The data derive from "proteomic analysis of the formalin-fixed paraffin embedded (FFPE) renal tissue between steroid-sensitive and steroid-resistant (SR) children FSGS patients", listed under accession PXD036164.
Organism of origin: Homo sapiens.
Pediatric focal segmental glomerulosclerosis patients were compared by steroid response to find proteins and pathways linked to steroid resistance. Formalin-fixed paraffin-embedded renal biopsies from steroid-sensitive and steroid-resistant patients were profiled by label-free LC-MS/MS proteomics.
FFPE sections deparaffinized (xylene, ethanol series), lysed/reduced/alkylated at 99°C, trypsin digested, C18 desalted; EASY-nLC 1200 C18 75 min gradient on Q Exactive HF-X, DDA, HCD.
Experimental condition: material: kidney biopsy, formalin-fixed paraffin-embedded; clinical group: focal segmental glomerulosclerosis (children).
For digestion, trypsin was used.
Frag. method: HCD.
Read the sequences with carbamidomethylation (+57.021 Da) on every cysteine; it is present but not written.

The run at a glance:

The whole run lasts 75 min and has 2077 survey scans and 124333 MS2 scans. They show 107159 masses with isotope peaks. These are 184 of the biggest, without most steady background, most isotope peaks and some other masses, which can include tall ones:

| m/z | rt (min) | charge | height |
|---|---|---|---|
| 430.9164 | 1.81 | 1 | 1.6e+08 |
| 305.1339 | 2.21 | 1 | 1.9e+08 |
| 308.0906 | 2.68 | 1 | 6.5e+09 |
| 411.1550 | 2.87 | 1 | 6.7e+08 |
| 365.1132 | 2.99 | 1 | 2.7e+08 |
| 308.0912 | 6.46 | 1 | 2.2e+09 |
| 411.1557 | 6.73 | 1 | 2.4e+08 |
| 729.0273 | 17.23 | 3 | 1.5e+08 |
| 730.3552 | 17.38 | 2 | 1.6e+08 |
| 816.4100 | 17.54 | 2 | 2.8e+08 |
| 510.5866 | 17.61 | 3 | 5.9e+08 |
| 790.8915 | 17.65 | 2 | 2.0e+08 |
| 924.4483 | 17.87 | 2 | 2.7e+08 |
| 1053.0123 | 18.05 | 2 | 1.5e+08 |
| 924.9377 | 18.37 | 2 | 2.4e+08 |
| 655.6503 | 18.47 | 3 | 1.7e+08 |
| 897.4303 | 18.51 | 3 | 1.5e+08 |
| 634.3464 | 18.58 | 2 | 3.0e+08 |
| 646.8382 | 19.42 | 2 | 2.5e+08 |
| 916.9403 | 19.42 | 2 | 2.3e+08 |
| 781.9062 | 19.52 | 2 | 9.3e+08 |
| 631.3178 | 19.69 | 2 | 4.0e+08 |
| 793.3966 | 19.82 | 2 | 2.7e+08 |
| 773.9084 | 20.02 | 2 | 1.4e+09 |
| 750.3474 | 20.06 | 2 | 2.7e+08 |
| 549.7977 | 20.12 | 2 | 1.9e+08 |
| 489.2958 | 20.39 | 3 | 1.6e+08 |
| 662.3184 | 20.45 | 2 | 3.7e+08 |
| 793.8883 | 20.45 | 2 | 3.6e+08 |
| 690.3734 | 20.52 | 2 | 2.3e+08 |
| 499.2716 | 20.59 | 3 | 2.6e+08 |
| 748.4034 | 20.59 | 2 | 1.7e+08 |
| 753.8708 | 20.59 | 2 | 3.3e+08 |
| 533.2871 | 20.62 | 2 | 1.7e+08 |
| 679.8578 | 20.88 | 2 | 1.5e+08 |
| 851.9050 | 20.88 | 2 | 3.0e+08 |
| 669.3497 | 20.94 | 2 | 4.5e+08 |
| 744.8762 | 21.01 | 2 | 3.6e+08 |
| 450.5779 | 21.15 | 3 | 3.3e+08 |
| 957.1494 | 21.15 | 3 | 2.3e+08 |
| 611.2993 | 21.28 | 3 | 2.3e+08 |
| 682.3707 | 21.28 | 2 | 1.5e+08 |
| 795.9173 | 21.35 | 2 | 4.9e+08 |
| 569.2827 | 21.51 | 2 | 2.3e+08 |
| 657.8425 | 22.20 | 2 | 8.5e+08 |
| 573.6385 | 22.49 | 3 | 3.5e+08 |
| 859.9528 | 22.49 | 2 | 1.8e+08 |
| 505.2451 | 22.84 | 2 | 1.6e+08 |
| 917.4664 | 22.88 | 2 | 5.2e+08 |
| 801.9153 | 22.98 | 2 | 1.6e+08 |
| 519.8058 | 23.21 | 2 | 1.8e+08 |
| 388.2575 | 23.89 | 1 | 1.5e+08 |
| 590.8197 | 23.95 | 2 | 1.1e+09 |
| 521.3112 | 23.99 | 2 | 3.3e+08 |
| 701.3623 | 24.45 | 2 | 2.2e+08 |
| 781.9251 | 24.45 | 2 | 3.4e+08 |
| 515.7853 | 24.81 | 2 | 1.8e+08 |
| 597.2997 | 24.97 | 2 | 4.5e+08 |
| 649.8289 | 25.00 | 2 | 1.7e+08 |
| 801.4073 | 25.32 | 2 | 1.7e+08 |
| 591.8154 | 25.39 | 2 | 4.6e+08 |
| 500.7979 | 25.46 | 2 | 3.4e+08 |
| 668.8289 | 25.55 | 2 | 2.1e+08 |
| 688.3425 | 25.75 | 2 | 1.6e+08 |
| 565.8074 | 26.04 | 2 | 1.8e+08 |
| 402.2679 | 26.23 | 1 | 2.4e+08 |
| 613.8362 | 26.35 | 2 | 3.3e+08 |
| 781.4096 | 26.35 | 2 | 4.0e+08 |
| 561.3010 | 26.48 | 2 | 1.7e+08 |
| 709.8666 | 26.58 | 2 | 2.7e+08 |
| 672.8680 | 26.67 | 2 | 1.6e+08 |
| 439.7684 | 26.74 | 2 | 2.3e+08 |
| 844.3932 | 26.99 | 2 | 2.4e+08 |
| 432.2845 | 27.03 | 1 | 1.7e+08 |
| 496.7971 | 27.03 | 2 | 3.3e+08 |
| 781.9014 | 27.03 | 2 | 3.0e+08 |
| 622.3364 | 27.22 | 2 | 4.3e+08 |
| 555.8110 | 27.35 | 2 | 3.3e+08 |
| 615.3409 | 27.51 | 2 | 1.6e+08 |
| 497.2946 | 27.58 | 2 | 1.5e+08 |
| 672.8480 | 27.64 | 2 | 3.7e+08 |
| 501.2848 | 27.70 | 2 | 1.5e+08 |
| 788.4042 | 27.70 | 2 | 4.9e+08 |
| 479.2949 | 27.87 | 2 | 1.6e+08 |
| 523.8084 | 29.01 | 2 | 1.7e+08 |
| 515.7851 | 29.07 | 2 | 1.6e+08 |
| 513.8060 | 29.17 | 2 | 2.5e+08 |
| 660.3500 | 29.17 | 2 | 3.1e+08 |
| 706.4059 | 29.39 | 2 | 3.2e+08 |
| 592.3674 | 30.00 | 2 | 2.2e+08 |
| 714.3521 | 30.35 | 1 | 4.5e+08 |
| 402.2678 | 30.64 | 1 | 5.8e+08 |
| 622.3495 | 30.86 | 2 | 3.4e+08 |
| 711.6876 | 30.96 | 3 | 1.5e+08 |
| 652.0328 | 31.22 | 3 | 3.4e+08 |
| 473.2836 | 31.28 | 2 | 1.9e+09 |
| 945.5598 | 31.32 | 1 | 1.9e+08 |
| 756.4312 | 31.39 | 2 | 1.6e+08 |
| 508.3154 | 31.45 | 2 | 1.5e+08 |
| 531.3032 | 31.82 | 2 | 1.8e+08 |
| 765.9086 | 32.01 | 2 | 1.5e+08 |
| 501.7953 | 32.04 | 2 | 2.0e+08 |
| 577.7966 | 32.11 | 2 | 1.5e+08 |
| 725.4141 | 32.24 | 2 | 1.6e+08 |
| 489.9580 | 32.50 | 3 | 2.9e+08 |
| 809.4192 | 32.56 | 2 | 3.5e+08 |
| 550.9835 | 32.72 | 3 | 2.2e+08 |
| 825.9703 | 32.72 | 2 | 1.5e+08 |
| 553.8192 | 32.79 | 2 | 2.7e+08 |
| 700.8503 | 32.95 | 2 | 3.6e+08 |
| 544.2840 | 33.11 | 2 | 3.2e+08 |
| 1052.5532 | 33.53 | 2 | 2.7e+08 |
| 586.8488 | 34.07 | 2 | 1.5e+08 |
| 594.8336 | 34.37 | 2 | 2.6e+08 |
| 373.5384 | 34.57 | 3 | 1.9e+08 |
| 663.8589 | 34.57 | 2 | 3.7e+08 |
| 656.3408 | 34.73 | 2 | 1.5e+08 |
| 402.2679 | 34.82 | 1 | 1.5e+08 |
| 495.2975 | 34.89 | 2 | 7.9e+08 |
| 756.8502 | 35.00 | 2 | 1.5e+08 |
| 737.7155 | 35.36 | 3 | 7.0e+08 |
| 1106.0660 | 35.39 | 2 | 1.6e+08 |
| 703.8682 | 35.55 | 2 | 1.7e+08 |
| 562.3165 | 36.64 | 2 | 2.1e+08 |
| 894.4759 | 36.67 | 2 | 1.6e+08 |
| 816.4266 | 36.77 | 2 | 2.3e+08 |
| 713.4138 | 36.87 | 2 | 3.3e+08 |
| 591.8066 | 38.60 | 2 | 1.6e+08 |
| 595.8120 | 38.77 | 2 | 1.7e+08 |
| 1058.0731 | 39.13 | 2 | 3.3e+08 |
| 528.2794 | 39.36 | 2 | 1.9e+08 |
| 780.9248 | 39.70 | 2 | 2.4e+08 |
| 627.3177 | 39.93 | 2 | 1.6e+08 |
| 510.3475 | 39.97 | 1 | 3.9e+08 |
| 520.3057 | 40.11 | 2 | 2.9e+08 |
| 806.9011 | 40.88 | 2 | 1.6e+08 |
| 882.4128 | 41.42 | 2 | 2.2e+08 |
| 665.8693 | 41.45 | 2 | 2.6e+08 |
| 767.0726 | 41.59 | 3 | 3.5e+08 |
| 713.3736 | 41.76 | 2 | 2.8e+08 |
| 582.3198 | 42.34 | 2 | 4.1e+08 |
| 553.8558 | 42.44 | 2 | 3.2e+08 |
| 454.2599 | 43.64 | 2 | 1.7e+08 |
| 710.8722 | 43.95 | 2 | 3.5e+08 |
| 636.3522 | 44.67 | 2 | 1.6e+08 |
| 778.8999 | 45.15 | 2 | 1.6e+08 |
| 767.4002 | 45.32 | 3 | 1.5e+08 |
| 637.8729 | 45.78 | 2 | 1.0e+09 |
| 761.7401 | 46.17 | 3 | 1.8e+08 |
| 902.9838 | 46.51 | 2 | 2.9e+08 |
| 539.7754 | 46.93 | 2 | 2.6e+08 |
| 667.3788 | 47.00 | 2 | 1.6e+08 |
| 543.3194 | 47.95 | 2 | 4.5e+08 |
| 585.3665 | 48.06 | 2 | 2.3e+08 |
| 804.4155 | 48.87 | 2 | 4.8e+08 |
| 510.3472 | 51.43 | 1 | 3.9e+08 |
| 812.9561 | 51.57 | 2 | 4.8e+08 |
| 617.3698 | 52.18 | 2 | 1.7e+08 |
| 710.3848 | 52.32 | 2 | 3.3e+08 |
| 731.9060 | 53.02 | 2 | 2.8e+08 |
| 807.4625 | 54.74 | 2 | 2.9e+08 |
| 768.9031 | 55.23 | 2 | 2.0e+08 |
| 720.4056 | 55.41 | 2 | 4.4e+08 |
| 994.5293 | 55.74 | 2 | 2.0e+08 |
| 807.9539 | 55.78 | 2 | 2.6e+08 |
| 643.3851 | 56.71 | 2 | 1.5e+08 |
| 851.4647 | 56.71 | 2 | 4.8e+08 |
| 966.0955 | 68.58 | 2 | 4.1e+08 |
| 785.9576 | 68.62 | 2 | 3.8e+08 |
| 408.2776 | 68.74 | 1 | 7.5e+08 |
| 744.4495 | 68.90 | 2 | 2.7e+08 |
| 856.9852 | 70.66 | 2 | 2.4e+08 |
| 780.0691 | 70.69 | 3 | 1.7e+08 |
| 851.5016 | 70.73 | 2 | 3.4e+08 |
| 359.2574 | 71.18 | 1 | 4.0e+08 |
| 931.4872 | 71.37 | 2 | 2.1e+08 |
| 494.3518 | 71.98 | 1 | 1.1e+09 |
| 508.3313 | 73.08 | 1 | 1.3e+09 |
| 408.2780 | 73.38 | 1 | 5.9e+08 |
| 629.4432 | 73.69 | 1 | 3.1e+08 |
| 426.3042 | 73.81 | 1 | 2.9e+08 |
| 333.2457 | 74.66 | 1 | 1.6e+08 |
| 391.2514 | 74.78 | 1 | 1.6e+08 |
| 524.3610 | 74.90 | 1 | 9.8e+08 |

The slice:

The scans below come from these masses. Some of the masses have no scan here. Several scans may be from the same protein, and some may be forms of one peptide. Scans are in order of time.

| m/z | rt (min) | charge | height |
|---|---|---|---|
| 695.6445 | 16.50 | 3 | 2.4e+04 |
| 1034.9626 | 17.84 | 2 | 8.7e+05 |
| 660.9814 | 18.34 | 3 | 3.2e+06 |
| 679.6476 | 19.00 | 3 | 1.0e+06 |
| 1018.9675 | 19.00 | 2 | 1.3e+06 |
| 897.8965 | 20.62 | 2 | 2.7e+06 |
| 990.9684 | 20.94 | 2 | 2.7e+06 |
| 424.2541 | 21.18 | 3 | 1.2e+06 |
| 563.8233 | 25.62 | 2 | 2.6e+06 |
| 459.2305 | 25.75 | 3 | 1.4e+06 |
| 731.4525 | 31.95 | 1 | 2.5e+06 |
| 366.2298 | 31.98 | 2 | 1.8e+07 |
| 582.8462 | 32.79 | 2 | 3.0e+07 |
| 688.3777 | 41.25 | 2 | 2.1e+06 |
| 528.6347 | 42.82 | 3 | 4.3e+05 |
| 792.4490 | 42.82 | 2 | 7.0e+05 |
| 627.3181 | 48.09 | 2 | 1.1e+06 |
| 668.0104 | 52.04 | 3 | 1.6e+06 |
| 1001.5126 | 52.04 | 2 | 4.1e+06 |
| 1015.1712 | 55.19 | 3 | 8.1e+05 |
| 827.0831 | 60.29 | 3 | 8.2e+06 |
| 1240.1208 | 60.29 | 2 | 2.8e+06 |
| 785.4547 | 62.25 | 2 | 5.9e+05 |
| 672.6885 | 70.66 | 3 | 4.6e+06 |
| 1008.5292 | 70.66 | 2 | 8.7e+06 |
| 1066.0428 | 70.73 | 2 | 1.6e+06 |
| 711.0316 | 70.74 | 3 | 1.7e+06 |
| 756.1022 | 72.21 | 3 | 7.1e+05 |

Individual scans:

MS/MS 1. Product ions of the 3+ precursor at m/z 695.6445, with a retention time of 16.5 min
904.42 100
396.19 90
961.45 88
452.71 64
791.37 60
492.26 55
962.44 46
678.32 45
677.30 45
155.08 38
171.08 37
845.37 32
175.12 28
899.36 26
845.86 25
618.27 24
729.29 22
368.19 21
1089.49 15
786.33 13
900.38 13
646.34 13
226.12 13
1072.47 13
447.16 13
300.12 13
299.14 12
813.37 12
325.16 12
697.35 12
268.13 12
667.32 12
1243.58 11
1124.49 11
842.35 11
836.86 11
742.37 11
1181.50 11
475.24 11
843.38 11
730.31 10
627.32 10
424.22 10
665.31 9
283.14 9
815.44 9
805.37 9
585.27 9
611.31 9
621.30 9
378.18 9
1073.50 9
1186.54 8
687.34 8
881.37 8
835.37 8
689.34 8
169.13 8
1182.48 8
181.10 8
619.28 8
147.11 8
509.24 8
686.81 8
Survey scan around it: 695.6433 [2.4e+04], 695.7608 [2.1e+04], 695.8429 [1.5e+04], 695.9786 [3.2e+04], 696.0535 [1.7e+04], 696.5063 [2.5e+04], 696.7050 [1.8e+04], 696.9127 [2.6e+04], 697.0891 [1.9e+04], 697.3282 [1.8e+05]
Proposed peptide: GPP[Oxidation]GAP[Oxidation]GEM[Oxidation]GPQGP[Oxidation]P[Oxidation]GEP[Oxidation]GFR, probability 65%; else another sequence or form, probability 35%
Peak assignments:
175.12,y1
492.26,y4
621.30,y5
678.32,y6
791.37,y7
904.42,y8
452.71,y8^2
961.45,y9
1089.49,y10
1186.54,y11
1243.58,y12
845.37,y16^2
155.08,b2
268.13,b3
325.16,b4
396.19,b5
509.24,b6
842.35,b9
899.36,b10
1124.49,b12
1181.50,b13
475.24,y4-17
1072.47,y10-17
585.27,y11-17^2
686.81,y13-18^2
813.37,y16-64^2
836.86,y16-17^2
900.38,y18-18^2
378.18,b5-18
677.30,b8-18
368.19,a5
171.08,int. P[Oxidation]G
226.12,int. PQ
283.14,int. GPQ
299.14,int. QGP[Oxidation]

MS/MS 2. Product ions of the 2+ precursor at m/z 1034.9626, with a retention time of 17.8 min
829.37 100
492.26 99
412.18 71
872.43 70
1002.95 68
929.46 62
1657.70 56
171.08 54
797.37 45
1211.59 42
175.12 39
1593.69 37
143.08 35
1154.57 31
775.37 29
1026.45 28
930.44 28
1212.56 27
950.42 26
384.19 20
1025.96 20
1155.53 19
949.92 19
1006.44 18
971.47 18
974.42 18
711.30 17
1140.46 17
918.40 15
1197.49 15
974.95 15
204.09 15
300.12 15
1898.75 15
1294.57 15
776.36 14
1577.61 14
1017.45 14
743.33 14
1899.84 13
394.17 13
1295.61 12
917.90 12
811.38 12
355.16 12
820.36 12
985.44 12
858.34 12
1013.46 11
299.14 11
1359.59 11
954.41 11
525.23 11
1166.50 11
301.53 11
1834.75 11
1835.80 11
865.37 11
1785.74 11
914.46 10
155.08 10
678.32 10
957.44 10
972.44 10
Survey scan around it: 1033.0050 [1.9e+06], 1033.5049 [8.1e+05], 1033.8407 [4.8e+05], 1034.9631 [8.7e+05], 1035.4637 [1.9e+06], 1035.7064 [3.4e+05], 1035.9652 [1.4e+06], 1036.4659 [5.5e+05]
Proposed peptide: GP[Oxidation]P[Oxidation]GAP[Oxidation]GEM[Oxidation]GPQGPPGEP[Oxidation]GFR, probability 75%; else another sequence or form, probability 25%
Peak assignments:
175.12,y1
492.26,y4
678.32,y6
775.37,y7
872.43,y8
929.46,y9
1154.57,y11
1211.59,y12
1657.70,y16
829.37,y16^2
949.92,y19^2
1006.44,y20^2
171.08,b2
412.18,b5
525.23,b6
711.30,b8
858.34,b9
1140.46,b12
1197.49,b13
797.37,y16-64^2
820.36,y16-18^2
394.17,b5-18
143.08,a2
384.19,a5
1025.96,precursor-18^2
1026.45,precursor-17^2
155.08,int. GP
299.14,int. GAP[Oxidation]G
300.12,int. P[Oxidation]GE
355.16,int. P[Oxidation]P[Oxidation]GA
950.42,y19^2+i

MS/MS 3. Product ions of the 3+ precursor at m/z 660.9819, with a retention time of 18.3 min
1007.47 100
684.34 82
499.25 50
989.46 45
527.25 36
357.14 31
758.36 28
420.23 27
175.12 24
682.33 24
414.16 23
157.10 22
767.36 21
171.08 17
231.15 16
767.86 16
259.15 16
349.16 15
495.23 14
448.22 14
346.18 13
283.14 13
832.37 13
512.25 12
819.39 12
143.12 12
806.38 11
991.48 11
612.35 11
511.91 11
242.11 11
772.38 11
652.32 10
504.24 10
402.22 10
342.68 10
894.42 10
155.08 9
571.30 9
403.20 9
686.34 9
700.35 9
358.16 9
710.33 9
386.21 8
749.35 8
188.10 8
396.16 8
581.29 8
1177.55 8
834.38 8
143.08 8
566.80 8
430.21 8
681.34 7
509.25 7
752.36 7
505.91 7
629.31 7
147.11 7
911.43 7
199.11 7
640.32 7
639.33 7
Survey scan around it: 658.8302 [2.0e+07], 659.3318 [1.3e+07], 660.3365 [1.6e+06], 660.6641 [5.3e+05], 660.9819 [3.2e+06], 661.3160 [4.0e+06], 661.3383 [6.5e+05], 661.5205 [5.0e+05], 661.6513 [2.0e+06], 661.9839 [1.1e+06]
Proposed peptide: GVSGFP[Oxidation]GADGIP[Oxidation]GH[Oxidation]P[Oxidation]GQGGPR, probability 35%; else another sequence or form, probability 65%
Peak assignments:
175.12,y1
571.30,y6
684.34,y7
342.68,y7^2
894.42,y9
1007.47,y10
504.24,y10^2
682.33,y14^2
767.36,y16^2
157.10,b2
448.22,b5
758.36,y16-18^2
832.37,y17-17^2
283.14,b4-18
430.21,b5-18
420.23,a5
242.11,int. P[Oxidation]GA
357.14,int. P[Oxidation]GAD
414.16,int. P[Oxidation]GADG
527.25,int. P[Oxidation]GADGI

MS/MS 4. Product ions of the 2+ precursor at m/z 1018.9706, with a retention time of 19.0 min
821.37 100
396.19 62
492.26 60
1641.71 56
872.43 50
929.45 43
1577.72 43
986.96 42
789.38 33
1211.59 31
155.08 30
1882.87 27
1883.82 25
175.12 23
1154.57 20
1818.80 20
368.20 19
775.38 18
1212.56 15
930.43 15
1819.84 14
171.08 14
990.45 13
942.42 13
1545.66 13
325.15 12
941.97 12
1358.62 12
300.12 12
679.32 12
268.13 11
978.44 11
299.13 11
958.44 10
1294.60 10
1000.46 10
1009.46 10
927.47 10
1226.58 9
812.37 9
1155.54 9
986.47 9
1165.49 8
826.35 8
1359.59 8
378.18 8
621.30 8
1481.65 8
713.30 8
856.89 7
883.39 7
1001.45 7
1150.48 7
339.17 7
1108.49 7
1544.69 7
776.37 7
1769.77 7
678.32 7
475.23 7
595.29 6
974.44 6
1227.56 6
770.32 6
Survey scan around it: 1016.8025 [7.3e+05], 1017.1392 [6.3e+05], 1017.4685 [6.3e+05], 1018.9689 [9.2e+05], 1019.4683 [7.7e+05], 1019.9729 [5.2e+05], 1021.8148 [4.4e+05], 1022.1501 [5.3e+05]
Proposed peptide: GPP[Oxidation]GAPGEM[Oxidation]GPQGPPGEP[Oxidation]GFR, probability 70%; else another sequence or form, probability 30%
Peak assignments:
175.12,y1
492.26,y4
621.30,y5
678.32,y6
775.38,y7
872.43,y8
929.45,y9
1154.57,y11
1211.59,y12
1358.62,y13
1544.69,y15
1641.71,y16
821.37,y16^2
856.89,y17^2
1769.77,y18
1882.87,y19
990.45,y20^2
155.08,b2
268.13,b3
325.15,b4
396.19,b5
826.35,b9
1108.49,b12
1165.49,b13
1359.59,b15
1545.66,b17
789.38,y16-64^2
812.37,y16-18^2
378.18,b5-18
475.23,b6-18
368.20,a5
986.96,precursor-64^2
171.08,int. P[Oxidation]G
300.12,int. GEP[Oxidation]
339.17,int. PP[Oxidation]GA

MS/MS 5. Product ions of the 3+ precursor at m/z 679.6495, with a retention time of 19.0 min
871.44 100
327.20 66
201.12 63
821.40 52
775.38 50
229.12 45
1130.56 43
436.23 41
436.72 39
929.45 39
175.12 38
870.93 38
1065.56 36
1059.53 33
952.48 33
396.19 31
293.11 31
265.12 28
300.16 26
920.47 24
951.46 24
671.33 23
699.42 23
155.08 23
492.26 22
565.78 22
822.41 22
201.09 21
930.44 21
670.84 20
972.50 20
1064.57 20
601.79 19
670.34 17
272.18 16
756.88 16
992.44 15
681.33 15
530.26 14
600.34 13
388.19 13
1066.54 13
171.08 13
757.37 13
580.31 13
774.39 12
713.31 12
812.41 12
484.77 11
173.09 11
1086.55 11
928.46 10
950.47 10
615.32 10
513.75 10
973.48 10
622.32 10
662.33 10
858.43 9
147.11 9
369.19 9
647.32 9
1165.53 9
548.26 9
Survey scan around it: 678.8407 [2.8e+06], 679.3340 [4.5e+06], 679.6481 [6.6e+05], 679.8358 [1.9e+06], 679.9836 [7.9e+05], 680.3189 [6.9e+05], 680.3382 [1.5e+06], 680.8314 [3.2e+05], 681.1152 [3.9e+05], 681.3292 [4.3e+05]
Proposed peptide: GPP[Oxidation]GAP[Oxidation]GEMGPQGPPGEP[Oxidation]GFR, probability 25%; else another sequence or form, probability 75%
Peak assignments:
175.12,y1
492.26,y4
775.38,y7
388.19,y7^2
436.72,y8^2
929.45,y9
155.08,b2
396.19,b5
757.37,y7-18
548.26,b7-18

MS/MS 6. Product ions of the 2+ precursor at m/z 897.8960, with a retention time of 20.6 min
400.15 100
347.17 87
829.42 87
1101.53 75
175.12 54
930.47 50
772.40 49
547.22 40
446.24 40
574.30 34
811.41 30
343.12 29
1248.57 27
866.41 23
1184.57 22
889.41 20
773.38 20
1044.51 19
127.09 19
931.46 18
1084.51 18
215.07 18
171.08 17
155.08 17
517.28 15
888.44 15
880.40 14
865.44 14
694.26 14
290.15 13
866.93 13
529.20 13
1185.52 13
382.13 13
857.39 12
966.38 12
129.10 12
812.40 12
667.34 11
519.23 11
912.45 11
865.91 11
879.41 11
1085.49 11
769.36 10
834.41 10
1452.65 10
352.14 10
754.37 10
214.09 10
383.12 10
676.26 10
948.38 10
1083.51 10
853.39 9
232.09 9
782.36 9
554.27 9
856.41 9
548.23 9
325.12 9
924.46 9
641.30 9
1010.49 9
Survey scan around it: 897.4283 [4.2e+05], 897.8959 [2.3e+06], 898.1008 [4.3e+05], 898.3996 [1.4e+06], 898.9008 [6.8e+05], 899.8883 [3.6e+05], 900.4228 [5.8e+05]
Proposed peptide: [Formyl]-GEQGFM[Oxidation]GNTGPTGAVGDR, probability 85%; else another sequence or form, probability 15%
Peak assignments:
175.12,y1
290.15,y2
347.17,y3
446.24,y4
517.28,y5
574.30,y6
772.40,y8
829.42,y9
930.47,y10
1044.51,y11
1101.53,y12
1248.57,y13
1452.65,y15
215.07,b2
343.12,b3
400.15,b4
547.22,b5
694.26,b6
966.38,b9
811.41,y9-18
812.40,y9-17
912.45,y10-18
1083.51,y12-18
1084.51,y12-17
1184.57,y13-64
782.36,y16-17^2
383.12,b4-17
529.20,b5-18
127.09,int. GP-28
155.08,int. GP
352.14,int. GFM[Oxidation]

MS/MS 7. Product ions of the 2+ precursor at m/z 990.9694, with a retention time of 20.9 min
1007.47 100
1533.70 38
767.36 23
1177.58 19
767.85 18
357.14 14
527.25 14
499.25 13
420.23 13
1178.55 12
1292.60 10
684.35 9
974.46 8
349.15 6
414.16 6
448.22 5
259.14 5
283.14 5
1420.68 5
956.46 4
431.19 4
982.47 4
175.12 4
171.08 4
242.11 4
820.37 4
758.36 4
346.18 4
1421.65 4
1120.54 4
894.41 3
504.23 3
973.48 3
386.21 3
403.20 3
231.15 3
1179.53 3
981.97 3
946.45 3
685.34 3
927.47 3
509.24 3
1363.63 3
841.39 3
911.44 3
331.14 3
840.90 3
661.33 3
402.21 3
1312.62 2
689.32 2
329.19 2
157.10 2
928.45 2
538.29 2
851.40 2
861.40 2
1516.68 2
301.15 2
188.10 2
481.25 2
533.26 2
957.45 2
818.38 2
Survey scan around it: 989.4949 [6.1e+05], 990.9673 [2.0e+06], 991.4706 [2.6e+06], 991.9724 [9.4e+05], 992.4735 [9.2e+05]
Proposed peptide: not identified

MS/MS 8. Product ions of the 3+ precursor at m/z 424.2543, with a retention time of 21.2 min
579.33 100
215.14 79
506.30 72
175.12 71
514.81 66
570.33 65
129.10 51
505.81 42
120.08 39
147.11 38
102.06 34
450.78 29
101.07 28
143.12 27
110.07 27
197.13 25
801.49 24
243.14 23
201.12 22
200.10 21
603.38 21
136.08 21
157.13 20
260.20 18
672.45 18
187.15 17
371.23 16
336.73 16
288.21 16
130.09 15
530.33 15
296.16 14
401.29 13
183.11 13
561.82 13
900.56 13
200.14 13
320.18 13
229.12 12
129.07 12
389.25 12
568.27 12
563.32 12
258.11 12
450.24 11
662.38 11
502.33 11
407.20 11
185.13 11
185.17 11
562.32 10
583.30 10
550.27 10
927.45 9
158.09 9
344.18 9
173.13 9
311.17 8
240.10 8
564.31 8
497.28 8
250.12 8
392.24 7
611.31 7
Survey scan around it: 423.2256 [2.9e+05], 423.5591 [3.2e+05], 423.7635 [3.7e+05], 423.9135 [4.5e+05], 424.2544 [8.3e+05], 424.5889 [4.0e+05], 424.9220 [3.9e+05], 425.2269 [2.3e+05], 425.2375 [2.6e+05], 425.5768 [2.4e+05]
Proposed peptide: LEQVEK[Methyl]ELLR, probability 90%
Peak assignments:
175.12,y1
288.21,y2
401.29,y3
530.33,y4
672.45,y5
336.73,y5^2
801.49,y6
900.56,y7
450.78,y7^2
514.81,y8^2
579.33,y9^2
243.14,b2
158.09,y1-17
392.24,y6-18^2
505.81,y8-18^2
506.30,y8-17^2
570.33,y9-18^2
215.14,a2
201.12,int. VE-28
229.12,int. VE
240.10,int. EQ-18
258.11,int. EQ
371.23,int. VEK[Methyl]
101.07,imm Q
102.06,imm E

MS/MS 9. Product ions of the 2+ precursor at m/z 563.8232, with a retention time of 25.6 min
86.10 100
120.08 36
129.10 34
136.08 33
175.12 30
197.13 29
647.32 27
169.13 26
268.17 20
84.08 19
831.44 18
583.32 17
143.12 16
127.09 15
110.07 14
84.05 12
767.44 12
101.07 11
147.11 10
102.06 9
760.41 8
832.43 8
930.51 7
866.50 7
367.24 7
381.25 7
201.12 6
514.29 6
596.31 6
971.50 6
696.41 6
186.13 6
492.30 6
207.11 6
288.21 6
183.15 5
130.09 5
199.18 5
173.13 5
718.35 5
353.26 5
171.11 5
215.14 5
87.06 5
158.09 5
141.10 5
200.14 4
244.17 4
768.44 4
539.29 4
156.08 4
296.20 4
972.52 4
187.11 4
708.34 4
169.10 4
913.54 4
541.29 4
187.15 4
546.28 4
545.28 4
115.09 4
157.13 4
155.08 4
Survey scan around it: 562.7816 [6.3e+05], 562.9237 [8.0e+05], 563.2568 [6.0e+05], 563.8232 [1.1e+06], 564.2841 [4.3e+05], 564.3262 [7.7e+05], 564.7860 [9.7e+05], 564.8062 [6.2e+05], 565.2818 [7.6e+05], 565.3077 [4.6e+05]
Proposed peptide: VPVALPEM[Oxidation]VR, probability 99%
Peak assignments:
175.12,y1
647.32,y5
760.41,y6
831.44,y7
930.51,y8
514.29,y9^2
197.13,b2
296.20,b3
367.24,b4
158.09,y1-17
583.32,y5-64
696.41,y6-64
767.44,y7-64
169.13,a2
268.17,int. PVA
381.25,int. PVAL
84.05,imm E-18
86.10,imm L/I
102.06,imm E

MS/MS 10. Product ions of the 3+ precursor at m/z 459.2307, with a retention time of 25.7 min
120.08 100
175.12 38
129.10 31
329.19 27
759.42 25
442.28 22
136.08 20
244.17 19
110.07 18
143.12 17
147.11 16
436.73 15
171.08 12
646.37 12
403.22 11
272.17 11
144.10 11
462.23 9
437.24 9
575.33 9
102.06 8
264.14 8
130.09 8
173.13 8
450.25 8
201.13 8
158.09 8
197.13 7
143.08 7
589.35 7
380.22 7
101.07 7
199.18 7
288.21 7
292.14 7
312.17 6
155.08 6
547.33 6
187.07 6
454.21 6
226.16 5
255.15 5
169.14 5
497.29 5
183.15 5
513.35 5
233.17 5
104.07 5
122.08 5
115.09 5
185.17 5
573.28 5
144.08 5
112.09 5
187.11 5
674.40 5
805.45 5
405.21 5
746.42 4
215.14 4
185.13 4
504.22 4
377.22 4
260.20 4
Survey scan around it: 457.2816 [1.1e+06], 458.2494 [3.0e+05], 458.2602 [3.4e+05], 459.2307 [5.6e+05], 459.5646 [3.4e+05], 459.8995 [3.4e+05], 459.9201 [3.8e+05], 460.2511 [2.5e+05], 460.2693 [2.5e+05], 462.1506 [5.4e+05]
Proposed peptide: EGFP[Oxidation]GP[Oxidation]P[Oxidation]GFIGPR, probability 70%; else another sequence or form, probability 30%
Peak assignments:
175.12,y1
272.17,y2
329.19,y3
442.28,y4
589.35,y5
646.37,y6
759.42,y7
380.22,y7^2
436.73,y8^2
187.07,b2
504.22,b5
158.09,y1-17
255.15,y2-17
312.17,y3-17
102.06,a1
143.08,int. P[Oxidation]G-28
155.08,int. GP
171.08,int. P[Oxidation]G
112.09,imm R-17
120.08,imm F

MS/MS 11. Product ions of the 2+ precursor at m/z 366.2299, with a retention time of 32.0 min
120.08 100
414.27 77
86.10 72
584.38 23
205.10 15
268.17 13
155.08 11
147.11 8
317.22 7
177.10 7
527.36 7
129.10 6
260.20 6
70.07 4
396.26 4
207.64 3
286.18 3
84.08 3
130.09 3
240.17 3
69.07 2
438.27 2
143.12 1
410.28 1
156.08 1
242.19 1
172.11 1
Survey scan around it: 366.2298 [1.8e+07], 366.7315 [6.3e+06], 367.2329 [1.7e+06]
Proposed peptide: FGIPGLK, probability 99%
Peak assignments:
147.11,y1
260.20,y2
317.22,y3
414.27,y4
207.64,y4^2
527.36,y5
584.38,y6
205.10,b2
129.10,y1-18
130.09,y1-17
242.19,y2-18
396.26,y4-18
177.10,a2
155.08,int. PG
268.17,int. GIP
70.07,imm P
84.08,imm K-17
86.10,imm L/I
120.08,imm F
156.08,int. PG+i

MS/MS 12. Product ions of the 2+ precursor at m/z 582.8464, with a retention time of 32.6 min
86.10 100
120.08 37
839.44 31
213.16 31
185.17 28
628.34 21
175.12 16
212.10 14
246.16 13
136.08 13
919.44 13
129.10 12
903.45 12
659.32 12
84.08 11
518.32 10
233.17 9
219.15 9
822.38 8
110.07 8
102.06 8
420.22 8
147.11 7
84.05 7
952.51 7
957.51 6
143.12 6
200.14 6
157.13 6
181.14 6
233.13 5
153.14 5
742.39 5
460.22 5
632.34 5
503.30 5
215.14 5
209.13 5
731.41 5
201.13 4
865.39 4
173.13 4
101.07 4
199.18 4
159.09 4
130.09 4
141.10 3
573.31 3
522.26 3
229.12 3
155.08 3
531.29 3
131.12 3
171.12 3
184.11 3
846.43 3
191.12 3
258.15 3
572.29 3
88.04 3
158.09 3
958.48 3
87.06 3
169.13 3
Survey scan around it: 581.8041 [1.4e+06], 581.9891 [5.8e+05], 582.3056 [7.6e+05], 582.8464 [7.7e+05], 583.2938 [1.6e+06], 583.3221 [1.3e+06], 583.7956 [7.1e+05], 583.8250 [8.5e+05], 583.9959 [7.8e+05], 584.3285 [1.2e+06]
Proposed peptide: LVLPNPGLDAR, probability 99%
Peak assignments:
175.12,y1
246.16,y2
531.29,y5
628.34,y6
742.39,y7
839.44,y8
420.22,y8^2
213.16,b2
158.09,y1-17
185.17,a2
143.12,int. GL-28
155.08,int. PG
171.12,int. GL
184.11,int. PN-28
201.13,int. LD-28
212.10,int. PN
229.12,int. LD
86.10,imm L/I
87.06,imm N
88.04,imm D

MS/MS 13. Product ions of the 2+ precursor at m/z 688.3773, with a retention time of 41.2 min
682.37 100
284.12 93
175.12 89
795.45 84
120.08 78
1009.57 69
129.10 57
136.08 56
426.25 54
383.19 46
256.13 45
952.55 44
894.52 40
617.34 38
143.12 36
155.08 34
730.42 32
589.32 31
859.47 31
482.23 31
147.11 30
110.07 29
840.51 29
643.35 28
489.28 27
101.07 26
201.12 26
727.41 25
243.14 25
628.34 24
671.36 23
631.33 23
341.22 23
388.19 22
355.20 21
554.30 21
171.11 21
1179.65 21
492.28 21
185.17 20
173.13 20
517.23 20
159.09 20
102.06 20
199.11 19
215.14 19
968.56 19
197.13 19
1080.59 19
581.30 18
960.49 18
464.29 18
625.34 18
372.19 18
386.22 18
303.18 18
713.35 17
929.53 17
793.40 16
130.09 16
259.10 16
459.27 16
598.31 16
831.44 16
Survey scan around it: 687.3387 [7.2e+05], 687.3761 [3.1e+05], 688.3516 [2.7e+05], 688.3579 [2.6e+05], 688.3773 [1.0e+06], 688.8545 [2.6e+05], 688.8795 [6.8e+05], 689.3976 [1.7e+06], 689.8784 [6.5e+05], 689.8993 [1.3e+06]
Proposed peptide: [Formyl]-GLPGEVLGAQPGPR, probability 85%; else another sequence or form, probability 15%
Peak assignments:
175.12,y1
426.25,y4
554.30,y5
625.34,y6
682.37,y7
795.45,y8
894.52,y9
1080.59,y11
589.32,y12^2
199.11,b2
482.23,b5
581.30,b6
171.11,a2
284.12,int. PGE
383.19,int. PGEV
101.07,imm Q
102.06,imm E

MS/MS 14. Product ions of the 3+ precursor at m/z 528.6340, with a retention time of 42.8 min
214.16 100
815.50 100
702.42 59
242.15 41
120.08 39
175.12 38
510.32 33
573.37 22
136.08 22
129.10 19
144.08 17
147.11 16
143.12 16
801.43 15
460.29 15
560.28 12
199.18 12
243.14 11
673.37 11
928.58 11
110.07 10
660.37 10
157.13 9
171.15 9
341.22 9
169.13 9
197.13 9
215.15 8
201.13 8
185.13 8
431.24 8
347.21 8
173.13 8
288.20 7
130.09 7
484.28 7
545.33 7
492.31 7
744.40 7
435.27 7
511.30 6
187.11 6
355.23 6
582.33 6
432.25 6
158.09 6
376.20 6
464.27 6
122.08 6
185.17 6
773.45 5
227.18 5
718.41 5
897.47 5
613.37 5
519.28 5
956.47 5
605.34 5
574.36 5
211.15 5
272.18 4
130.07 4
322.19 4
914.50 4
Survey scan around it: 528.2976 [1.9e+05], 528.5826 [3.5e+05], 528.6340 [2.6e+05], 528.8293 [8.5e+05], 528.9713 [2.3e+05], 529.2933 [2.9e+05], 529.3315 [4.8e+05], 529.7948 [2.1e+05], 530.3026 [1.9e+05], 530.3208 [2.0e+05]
Proposed peptide: LAAELATLGALEQQR, probability 90%
Peak assignments:
175.12,y1
431.24,y3
560.28,y4
673.37,y5
744.40,y6
801.43,y7
914.50,y8
185.13,b2
158.09,y1-17
897.47,y8-17
157.13,a2

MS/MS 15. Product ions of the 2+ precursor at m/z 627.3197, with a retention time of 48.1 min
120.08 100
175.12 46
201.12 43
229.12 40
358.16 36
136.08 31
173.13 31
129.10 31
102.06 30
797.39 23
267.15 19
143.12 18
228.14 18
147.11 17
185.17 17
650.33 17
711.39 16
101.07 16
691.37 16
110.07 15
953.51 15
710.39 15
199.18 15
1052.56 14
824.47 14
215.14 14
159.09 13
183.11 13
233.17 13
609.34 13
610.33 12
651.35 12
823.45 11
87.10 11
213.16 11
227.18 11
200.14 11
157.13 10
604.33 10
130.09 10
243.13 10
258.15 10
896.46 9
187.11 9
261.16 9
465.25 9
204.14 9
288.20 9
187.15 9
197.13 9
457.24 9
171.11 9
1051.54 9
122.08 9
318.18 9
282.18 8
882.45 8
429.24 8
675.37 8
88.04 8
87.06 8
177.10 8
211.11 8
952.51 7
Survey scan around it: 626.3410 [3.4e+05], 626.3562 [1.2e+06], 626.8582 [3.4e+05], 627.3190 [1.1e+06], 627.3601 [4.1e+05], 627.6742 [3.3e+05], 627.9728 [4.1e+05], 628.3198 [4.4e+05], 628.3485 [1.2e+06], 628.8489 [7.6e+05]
Proposed peptide: [Formyl]-SIEVFGQFNGK, probability 85%; else another sequence or form, probability 15%
Peak assignments:
147.11,y1
204.14,y2
318.18,y3
465.25,y4
650.33,y6
797.39,y7
896.46,y8
229.12,b2
358.16,b3
457.24,b4
129.10,y1-18
130.09,y1-17
187.11,y2-17
211.11,b2-18
88.04,a1
201.12,a2
429.24,a4
87.06,imm N
101.07,imm Q
102.06,imm E
120.08,imm F

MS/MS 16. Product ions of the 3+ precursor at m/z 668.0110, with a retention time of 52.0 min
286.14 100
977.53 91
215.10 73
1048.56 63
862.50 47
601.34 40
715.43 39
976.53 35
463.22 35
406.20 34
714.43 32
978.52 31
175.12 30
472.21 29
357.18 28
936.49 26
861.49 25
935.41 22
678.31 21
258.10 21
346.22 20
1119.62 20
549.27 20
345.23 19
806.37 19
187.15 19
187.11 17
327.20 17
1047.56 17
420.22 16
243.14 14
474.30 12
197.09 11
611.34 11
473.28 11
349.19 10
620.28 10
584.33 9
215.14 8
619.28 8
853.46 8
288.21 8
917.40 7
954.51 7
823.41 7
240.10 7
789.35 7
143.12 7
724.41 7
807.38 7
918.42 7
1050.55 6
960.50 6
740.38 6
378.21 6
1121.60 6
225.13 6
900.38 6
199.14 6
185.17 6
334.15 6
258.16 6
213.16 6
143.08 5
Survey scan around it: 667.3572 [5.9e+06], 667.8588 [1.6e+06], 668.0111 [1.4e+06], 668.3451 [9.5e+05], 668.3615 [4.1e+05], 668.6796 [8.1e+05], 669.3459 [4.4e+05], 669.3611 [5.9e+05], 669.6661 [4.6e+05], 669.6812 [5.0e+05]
Proposed peptide: IPSLAELETIEQEEASSR, probability 99%
Peak assignments:
175.12,y1
349.19,y3
420.22,y4
549.27,y5
678.31,y6
806.37,y7
935.41,y8
611.34,b6
954.51,b9
789.35,y7-17
917.40,y8-18

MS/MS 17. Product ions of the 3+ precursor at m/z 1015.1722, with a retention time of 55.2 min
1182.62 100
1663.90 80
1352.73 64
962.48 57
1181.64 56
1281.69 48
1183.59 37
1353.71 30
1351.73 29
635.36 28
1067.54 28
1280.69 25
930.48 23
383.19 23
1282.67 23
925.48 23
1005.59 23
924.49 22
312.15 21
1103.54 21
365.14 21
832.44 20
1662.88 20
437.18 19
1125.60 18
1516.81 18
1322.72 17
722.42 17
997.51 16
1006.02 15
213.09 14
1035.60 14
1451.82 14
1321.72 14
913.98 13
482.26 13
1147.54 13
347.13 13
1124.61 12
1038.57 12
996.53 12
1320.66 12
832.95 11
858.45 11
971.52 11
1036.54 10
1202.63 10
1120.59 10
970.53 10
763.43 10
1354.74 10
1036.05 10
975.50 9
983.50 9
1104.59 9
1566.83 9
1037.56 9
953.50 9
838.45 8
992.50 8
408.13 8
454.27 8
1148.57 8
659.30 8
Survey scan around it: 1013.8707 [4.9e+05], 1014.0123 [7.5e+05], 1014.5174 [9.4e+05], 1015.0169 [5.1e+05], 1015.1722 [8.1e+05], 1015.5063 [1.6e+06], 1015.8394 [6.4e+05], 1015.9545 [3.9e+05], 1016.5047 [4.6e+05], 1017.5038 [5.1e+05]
Proposed peptide: SYWLSTTAPLPM[Oxidation]M[Dioxidation]PVAEDEIKPYISR, probability 35%; else SYWLSTTAPLP[Oxidation]MM[Dioxidation]PVAEDEIKPYISR, probability 5%; else another sequence or form, probability 60%
Too few site-determining ions to place the modification firmly.
Peak assignments for the first candidate:
635.36,y5
763.43,y6
1005.59,y8
1120.59,y9
1320.66,y11
1516.81,y13
962.48,y16^2
1067.54,y18^2
437.18,b3

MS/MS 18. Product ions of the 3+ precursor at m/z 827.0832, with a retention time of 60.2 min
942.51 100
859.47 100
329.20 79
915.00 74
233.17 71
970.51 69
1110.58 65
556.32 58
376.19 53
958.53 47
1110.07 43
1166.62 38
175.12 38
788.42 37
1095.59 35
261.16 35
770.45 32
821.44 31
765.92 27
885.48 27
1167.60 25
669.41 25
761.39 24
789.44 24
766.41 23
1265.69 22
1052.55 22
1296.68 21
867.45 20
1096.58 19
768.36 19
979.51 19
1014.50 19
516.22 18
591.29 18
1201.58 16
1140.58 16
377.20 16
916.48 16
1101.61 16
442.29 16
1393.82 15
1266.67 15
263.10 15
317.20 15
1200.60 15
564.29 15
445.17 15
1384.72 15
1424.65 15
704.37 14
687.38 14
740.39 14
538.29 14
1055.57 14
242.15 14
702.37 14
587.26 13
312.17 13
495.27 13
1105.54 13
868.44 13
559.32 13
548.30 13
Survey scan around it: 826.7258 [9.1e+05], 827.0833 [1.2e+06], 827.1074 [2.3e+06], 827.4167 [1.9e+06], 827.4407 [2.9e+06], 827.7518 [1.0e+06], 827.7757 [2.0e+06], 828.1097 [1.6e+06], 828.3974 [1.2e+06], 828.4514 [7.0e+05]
Proposed peptide: AGLYGEIGATGDFGDIGDTINLPGR, probability 99%
Peak assignments:
175.12,y1
329.20,y3
442.29,y4
556.32,y5
669.41,y6
770.45,y7
885.48,y8
942.51,y9
1055.57,y10
242.15,b3
591.29,b6
704.37,b7
761.39,b8
1105.54,b12
1424.65,b15
312.17,y3-17

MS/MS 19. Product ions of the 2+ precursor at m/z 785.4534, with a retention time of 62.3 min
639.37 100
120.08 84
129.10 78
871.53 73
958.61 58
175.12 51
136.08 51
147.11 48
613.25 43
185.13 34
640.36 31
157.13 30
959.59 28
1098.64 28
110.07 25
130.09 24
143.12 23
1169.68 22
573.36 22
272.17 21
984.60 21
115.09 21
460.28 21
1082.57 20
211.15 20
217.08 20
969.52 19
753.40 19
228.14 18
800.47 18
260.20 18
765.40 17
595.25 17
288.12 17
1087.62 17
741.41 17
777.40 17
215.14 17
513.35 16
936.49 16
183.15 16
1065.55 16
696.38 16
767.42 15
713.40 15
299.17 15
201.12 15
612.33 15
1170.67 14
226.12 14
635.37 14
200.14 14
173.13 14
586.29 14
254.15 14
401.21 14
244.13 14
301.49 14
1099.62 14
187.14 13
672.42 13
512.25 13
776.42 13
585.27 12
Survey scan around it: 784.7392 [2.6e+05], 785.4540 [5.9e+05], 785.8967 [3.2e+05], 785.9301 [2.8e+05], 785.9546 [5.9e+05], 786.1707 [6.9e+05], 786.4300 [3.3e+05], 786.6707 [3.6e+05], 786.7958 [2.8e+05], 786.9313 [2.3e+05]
Proposed peptide: LASQ[Deamidated]ANIAQVLAELK, probability 80%; else LASQAN[Deamidated]IAQVLAELK, probability 20%
Too few site-determining ions to place the modification firmly.
Peak assignments for the first candidate:
147.11,y1
260.20,y2
460.28,y4
573.36,y5
672.42,y6
871.53,y8
984.60,y9
1098.64,y10
1169.68,y11
185.13,b2
401.21,b4
586.29,b6
129.10,y1-18
130.09,y1-17
254.15,b3-18
157.13,a2
288.12,int. ASQ[Deamidated]
299.17,int. ANI

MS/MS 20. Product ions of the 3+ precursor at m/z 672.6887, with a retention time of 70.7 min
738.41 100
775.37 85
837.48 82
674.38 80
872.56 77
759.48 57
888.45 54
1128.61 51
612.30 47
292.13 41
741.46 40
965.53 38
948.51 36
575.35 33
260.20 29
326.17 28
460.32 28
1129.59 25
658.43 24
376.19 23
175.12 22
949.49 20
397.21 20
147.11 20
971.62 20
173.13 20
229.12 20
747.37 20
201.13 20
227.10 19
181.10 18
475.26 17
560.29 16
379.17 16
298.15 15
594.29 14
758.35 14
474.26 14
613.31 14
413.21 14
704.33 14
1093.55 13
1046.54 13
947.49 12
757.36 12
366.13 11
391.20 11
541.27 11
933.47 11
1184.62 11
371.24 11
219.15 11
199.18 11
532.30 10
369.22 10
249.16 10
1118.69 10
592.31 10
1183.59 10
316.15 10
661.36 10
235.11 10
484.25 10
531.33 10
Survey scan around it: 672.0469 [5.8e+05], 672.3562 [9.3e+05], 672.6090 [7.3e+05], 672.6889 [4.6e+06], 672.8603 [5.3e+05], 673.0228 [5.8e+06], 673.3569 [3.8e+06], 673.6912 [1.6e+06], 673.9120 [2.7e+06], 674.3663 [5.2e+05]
Proposed peptide: APEVSQYIYQVYDSILK, probability 99%
Peak assignments:
147.11,y1
260.20,y2
460.32,y4
575.35,y5
738.41,y6
837.48,y7
965.53,y8
1128.61,y9
298.15,b3
397.21,b4
484.25,b5
612.30,b6
775.37,b7
888.45,b8
948.51,y8-17
474.26,y8-18^2
594.29,b6-18
757.36,b7-18
758.35,b7-17
747.37,a7
173.13,int. SI-28
201.13,int. SI
227.10,int. PE
229.12,int. EV
292.13,int. QY
316.15,int. EVS
326.17,int. PEV
366.13,int. YDS
379.17,int. SQY
391.20,int. YQV
541.27,int. PEVSQ
704.33,int. PEVSQY

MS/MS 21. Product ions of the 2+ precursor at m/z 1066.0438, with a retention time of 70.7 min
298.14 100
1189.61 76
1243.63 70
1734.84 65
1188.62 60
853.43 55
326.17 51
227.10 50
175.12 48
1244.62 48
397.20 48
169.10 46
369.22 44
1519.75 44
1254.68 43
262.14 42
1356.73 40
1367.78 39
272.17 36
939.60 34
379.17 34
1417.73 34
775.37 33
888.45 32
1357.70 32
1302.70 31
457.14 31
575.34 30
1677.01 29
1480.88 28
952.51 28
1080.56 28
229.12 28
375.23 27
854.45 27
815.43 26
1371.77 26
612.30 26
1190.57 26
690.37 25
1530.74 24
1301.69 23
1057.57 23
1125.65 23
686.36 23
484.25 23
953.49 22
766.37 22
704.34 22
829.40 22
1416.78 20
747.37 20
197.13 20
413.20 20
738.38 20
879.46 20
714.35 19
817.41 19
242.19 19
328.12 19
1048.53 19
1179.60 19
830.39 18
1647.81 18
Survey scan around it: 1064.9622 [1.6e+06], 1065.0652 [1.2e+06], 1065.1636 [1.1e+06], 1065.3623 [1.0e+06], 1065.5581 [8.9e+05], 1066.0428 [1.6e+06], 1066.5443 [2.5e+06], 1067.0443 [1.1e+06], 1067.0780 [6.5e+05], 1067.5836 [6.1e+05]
Compared with scan 20, the neutral mass is about 115.03 Da heavier. The peaks in common include that scan's b3, b4, b5, b6, b7 and b8. Shifted by that mass: that scan's y1 to 262.14 (y2 here), y2 to 375.23 (y3 here), y4 to 575.34 (y5 here), y5 to 690.37 (y6 here), y6 to 853.43 (y7 here).
Proposed peptide: APEVSQYIYQVYDSILKN[Deamidated], probability 99%
Peak assignments:
262.14,y2
375.23,y3
575.34,y5
690.37,y6
853.43,y7
952.51,y8
1080.56,y9
1243.63,y10
1356.73,y11
1519.75,y12
1647.81,y13
1734.84,y14
169.10,b2
298.14,b3
397.20,b4
484.25,b5
612.30,b6
775.37,b7
888.45,b8
815.43,y13-18^2
369.22,a4
747.37,a7
326.17,int. PEV
413.20,int. PEVS

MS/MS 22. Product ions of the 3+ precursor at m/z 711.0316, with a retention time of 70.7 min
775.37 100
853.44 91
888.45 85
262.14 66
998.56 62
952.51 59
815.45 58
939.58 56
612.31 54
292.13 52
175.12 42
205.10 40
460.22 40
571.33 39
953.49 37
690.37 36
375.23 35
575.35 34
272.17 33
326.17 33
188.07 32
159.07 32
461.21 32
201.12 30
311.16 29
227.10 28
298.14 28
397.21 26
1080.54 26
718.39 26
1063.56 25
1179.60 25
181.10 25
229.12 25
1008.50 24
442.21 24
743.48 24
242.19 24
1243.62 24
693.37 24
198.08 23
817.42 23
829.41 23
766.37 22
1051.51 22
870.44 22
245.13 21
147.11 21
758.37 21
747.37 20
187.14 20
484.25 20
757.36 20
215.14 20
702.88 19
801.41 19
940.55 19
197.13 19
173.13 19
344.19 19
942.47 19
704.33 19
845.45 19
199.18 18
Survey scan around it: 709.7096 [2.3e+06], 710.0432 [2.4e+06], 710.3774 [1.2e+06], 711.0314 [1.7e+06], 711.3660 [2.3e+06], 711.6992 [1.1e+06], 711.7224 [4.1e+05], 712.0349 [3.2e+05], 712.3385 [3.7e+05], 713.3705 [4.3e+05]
The same neutral mass as scan 21, at another charge and at about the same time. The peaks in common include that scan's b8, y2, y3, y5, y6, y7, y8 and y10.
Proposed peptide: APEVSQYIYQVYDSILKN[Deamidated], probability 99%
Peak assignments:
262.14,y2
375.23,y3
575.35,y5
690.37,y6
853.44,y7
952.51,y8
1243.62,y10
298.14,b3
397.21,b4
484.25,b5
612.31,b6
775.37,b7
888.45,b8
1051.51,b9
1063.56,y9-17
757.36,b7-18
870.44,b8-18
326.17,int. PEV
704.33,int. PEVSQY

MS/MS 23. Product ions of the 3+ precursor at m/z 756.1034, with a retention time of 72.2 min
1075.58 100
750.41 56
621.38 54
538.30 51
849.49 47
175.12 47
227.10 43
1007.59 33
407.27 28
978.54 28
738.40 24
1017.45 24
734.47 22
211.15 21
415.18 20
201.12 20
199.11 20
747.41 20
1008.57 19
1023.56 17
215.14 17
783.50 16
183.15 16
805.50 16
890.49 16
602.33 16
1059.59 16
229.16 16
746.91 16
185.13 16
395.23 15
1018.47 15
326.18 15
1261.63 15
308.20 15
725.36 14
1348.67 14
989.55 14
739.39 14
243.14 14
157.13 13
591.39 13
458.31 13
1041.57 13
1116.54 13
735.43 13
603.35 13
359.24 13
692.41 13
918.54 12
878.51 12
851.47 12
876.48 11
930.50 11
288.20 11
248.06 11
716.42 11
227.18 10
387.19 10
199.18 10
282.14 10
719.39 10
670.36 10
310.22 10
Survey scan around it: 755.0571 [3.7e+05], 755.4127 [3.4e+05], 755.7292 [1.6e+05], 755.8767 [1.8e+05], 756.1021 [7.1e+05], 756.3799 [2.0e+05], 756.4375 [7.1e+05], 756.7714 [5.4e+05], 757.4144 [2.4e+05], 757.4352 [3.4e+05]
Proposed peptide: LAPPLVTLLSGEPEVQ[Deamidated]YVALR, probability 99%
Peak assignments:
175.12,y1
288.20,y2
359.24,y3
458.31,y4
621.38,y5
750.41,y6
849.49,y7
978.54,y8
1075.58,y9
538.30,y9^2
1261.63,y11
1348.67,y12
1041.57,y19^2
185.13,b2
591.39,b6
157.13,a2
308.20,int. PPL
387.19,int. LSGE
407.27,int. PPLV

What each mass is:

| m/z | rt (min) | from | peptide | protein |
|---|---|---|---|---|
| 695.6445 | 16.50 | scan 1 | GPP[Oxidation]GAP[Oxidation]GEM[Oxidation]GPQGP[Oxidation]P[Oxidation]GEP[Oxidation]GFR (uncertain) | COL4A2, if the peptide is right |
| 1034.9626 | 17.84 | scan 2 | GP[Oxidation]P[Oxidation]GAP[Oxidation]GEM[Oxidation]GPQGPPGEP[Oxidation]GFR (uncertain) | COL4A2, if the peptide is right |
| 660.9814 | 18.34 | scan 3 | GVSGFP[Oxidation]GADGIP[Oxidation]GH[Oxidation]P[Oxidation]GQGGPR (only a guess) | COL4A2, if the peptide is right |
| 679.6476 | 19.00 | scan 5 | GPP[Oxidation]GAP[Oxidation]GEMGPQGPPGEP[Oxidation]GFR (only a guess) | COL4A2, if the peptide is right |
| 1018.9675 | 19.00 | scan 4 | GPP[Oxidation]GAPGEM[Oxidation]GPQGPPGEP[Oxidation]GFR (uncertain) | COL4A2, if the peptide is right |
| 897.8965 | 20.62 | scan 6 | [Formyl]-GEQGFM[Oxidation]GNTGPTGAVGDR | COL4A2 |
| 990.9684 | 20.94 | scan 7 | unassigned | - |
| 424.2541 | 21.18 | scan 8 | LEQVEK[Methyl]ELLR | ATP5PO |
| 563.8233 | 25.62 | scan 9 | VPVALPEM[Oxidation]VR | SPATA20 |
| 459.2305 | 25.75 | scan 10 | EGFP[Oxidation]GP[Oxidation]P[Oxidation]GFIGPR (uncertain) | COL4A2, if the peptide is right |
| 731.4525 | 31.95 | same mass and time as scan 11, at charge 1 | FGIPGLK | COL4A2 (or a close relative) |
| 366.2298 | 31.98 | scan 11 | FGIPGLK | COL4A2 (or a close relative) |
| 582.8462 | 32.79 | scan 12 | LVLPNPGLDAR | SLC6A19 |
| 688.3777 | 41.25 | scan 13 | [Formyl]-GLPGEVLGAQPGPR | COL4A2 |
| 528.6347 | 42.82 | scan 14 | LAAELATLGALEQQR | FAM98C |
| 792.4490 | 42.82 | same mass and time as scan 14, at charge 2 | LAAELATLGALEQQR | FAM98C |
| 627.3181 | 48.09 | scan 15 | [Formyl]-SIEVFGQFNGK | C9 |
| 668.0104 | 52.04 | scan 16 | IPSLAELETIEQEEASSR | SLC6A19 |
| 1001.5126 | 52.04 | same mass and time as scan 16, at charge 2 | IPSLAELETIEQEEASSR | SLC6A19 |
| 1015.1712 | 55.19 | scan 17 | SYWLSTTAPLPM[Oxidation]M[Dioxidation]PVAEDEIKPYISR (only a guess) | COL4A2, if the peptide is right |
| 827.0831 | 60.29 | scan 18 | AGLYGEIGATGDFGDIGDTINLPGR | COL4A2 |
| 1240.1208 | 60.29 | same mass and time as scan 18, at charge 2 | AGLYGEIGATGDFGDIGDTINLPGR | COL4A2 |
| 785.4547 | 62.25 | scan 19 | LASQ[Deamidated]ANIAQVLAELK (site uncertain) | AP2B1 (or a close relative) |
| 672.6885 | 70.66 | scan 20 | APEVSQYIYQVYDSILK | AP2B1 |
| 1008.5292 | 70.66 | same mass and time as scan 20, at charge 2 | APEVSQYIYQVYDSILK | AP2B1 |
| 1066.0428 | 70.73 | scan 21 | APEVSQYIYQVYDSILKN[Deamidated] | AP2B1 |
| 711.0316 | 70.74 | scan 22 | APEVSQYIYQVYDSILKN[Deamidated] | AP2B1 |
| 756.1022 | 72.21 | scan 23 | LAPPLVTLLSGEPEVQ[Deamidated]YVALR | AP2B1 |

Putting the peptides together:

- Scans 6, 11, 13 and 18: 4 peptides of Collagen alpha-2(IV) chain (COL4A2, P08572). These scans cover residues 771-784, 952-958, 1078-1102 and 1350-1367 of its 1712 residues. 1 of the peptides could also come from a close relative. Scans 1, 2, 3, 4, 5, 10 and 17 may belong here too.
- Scans 12 and 16: 2 peptides of Sodium-dependent neutral amino acid transporter B(0)AT1 (SLC6A19, Q695T7). These scans cover residues 4-32 of its 634 residues.
- Scans 19, 20, 21, 22 and 23: 4 peptides of AP-2 complex subunit beta (AP2B1, P63010). These scans cover residues 284-304, 345-359 and 920-937 of its 937 residues. 1 of the peptides could also come from a close relative.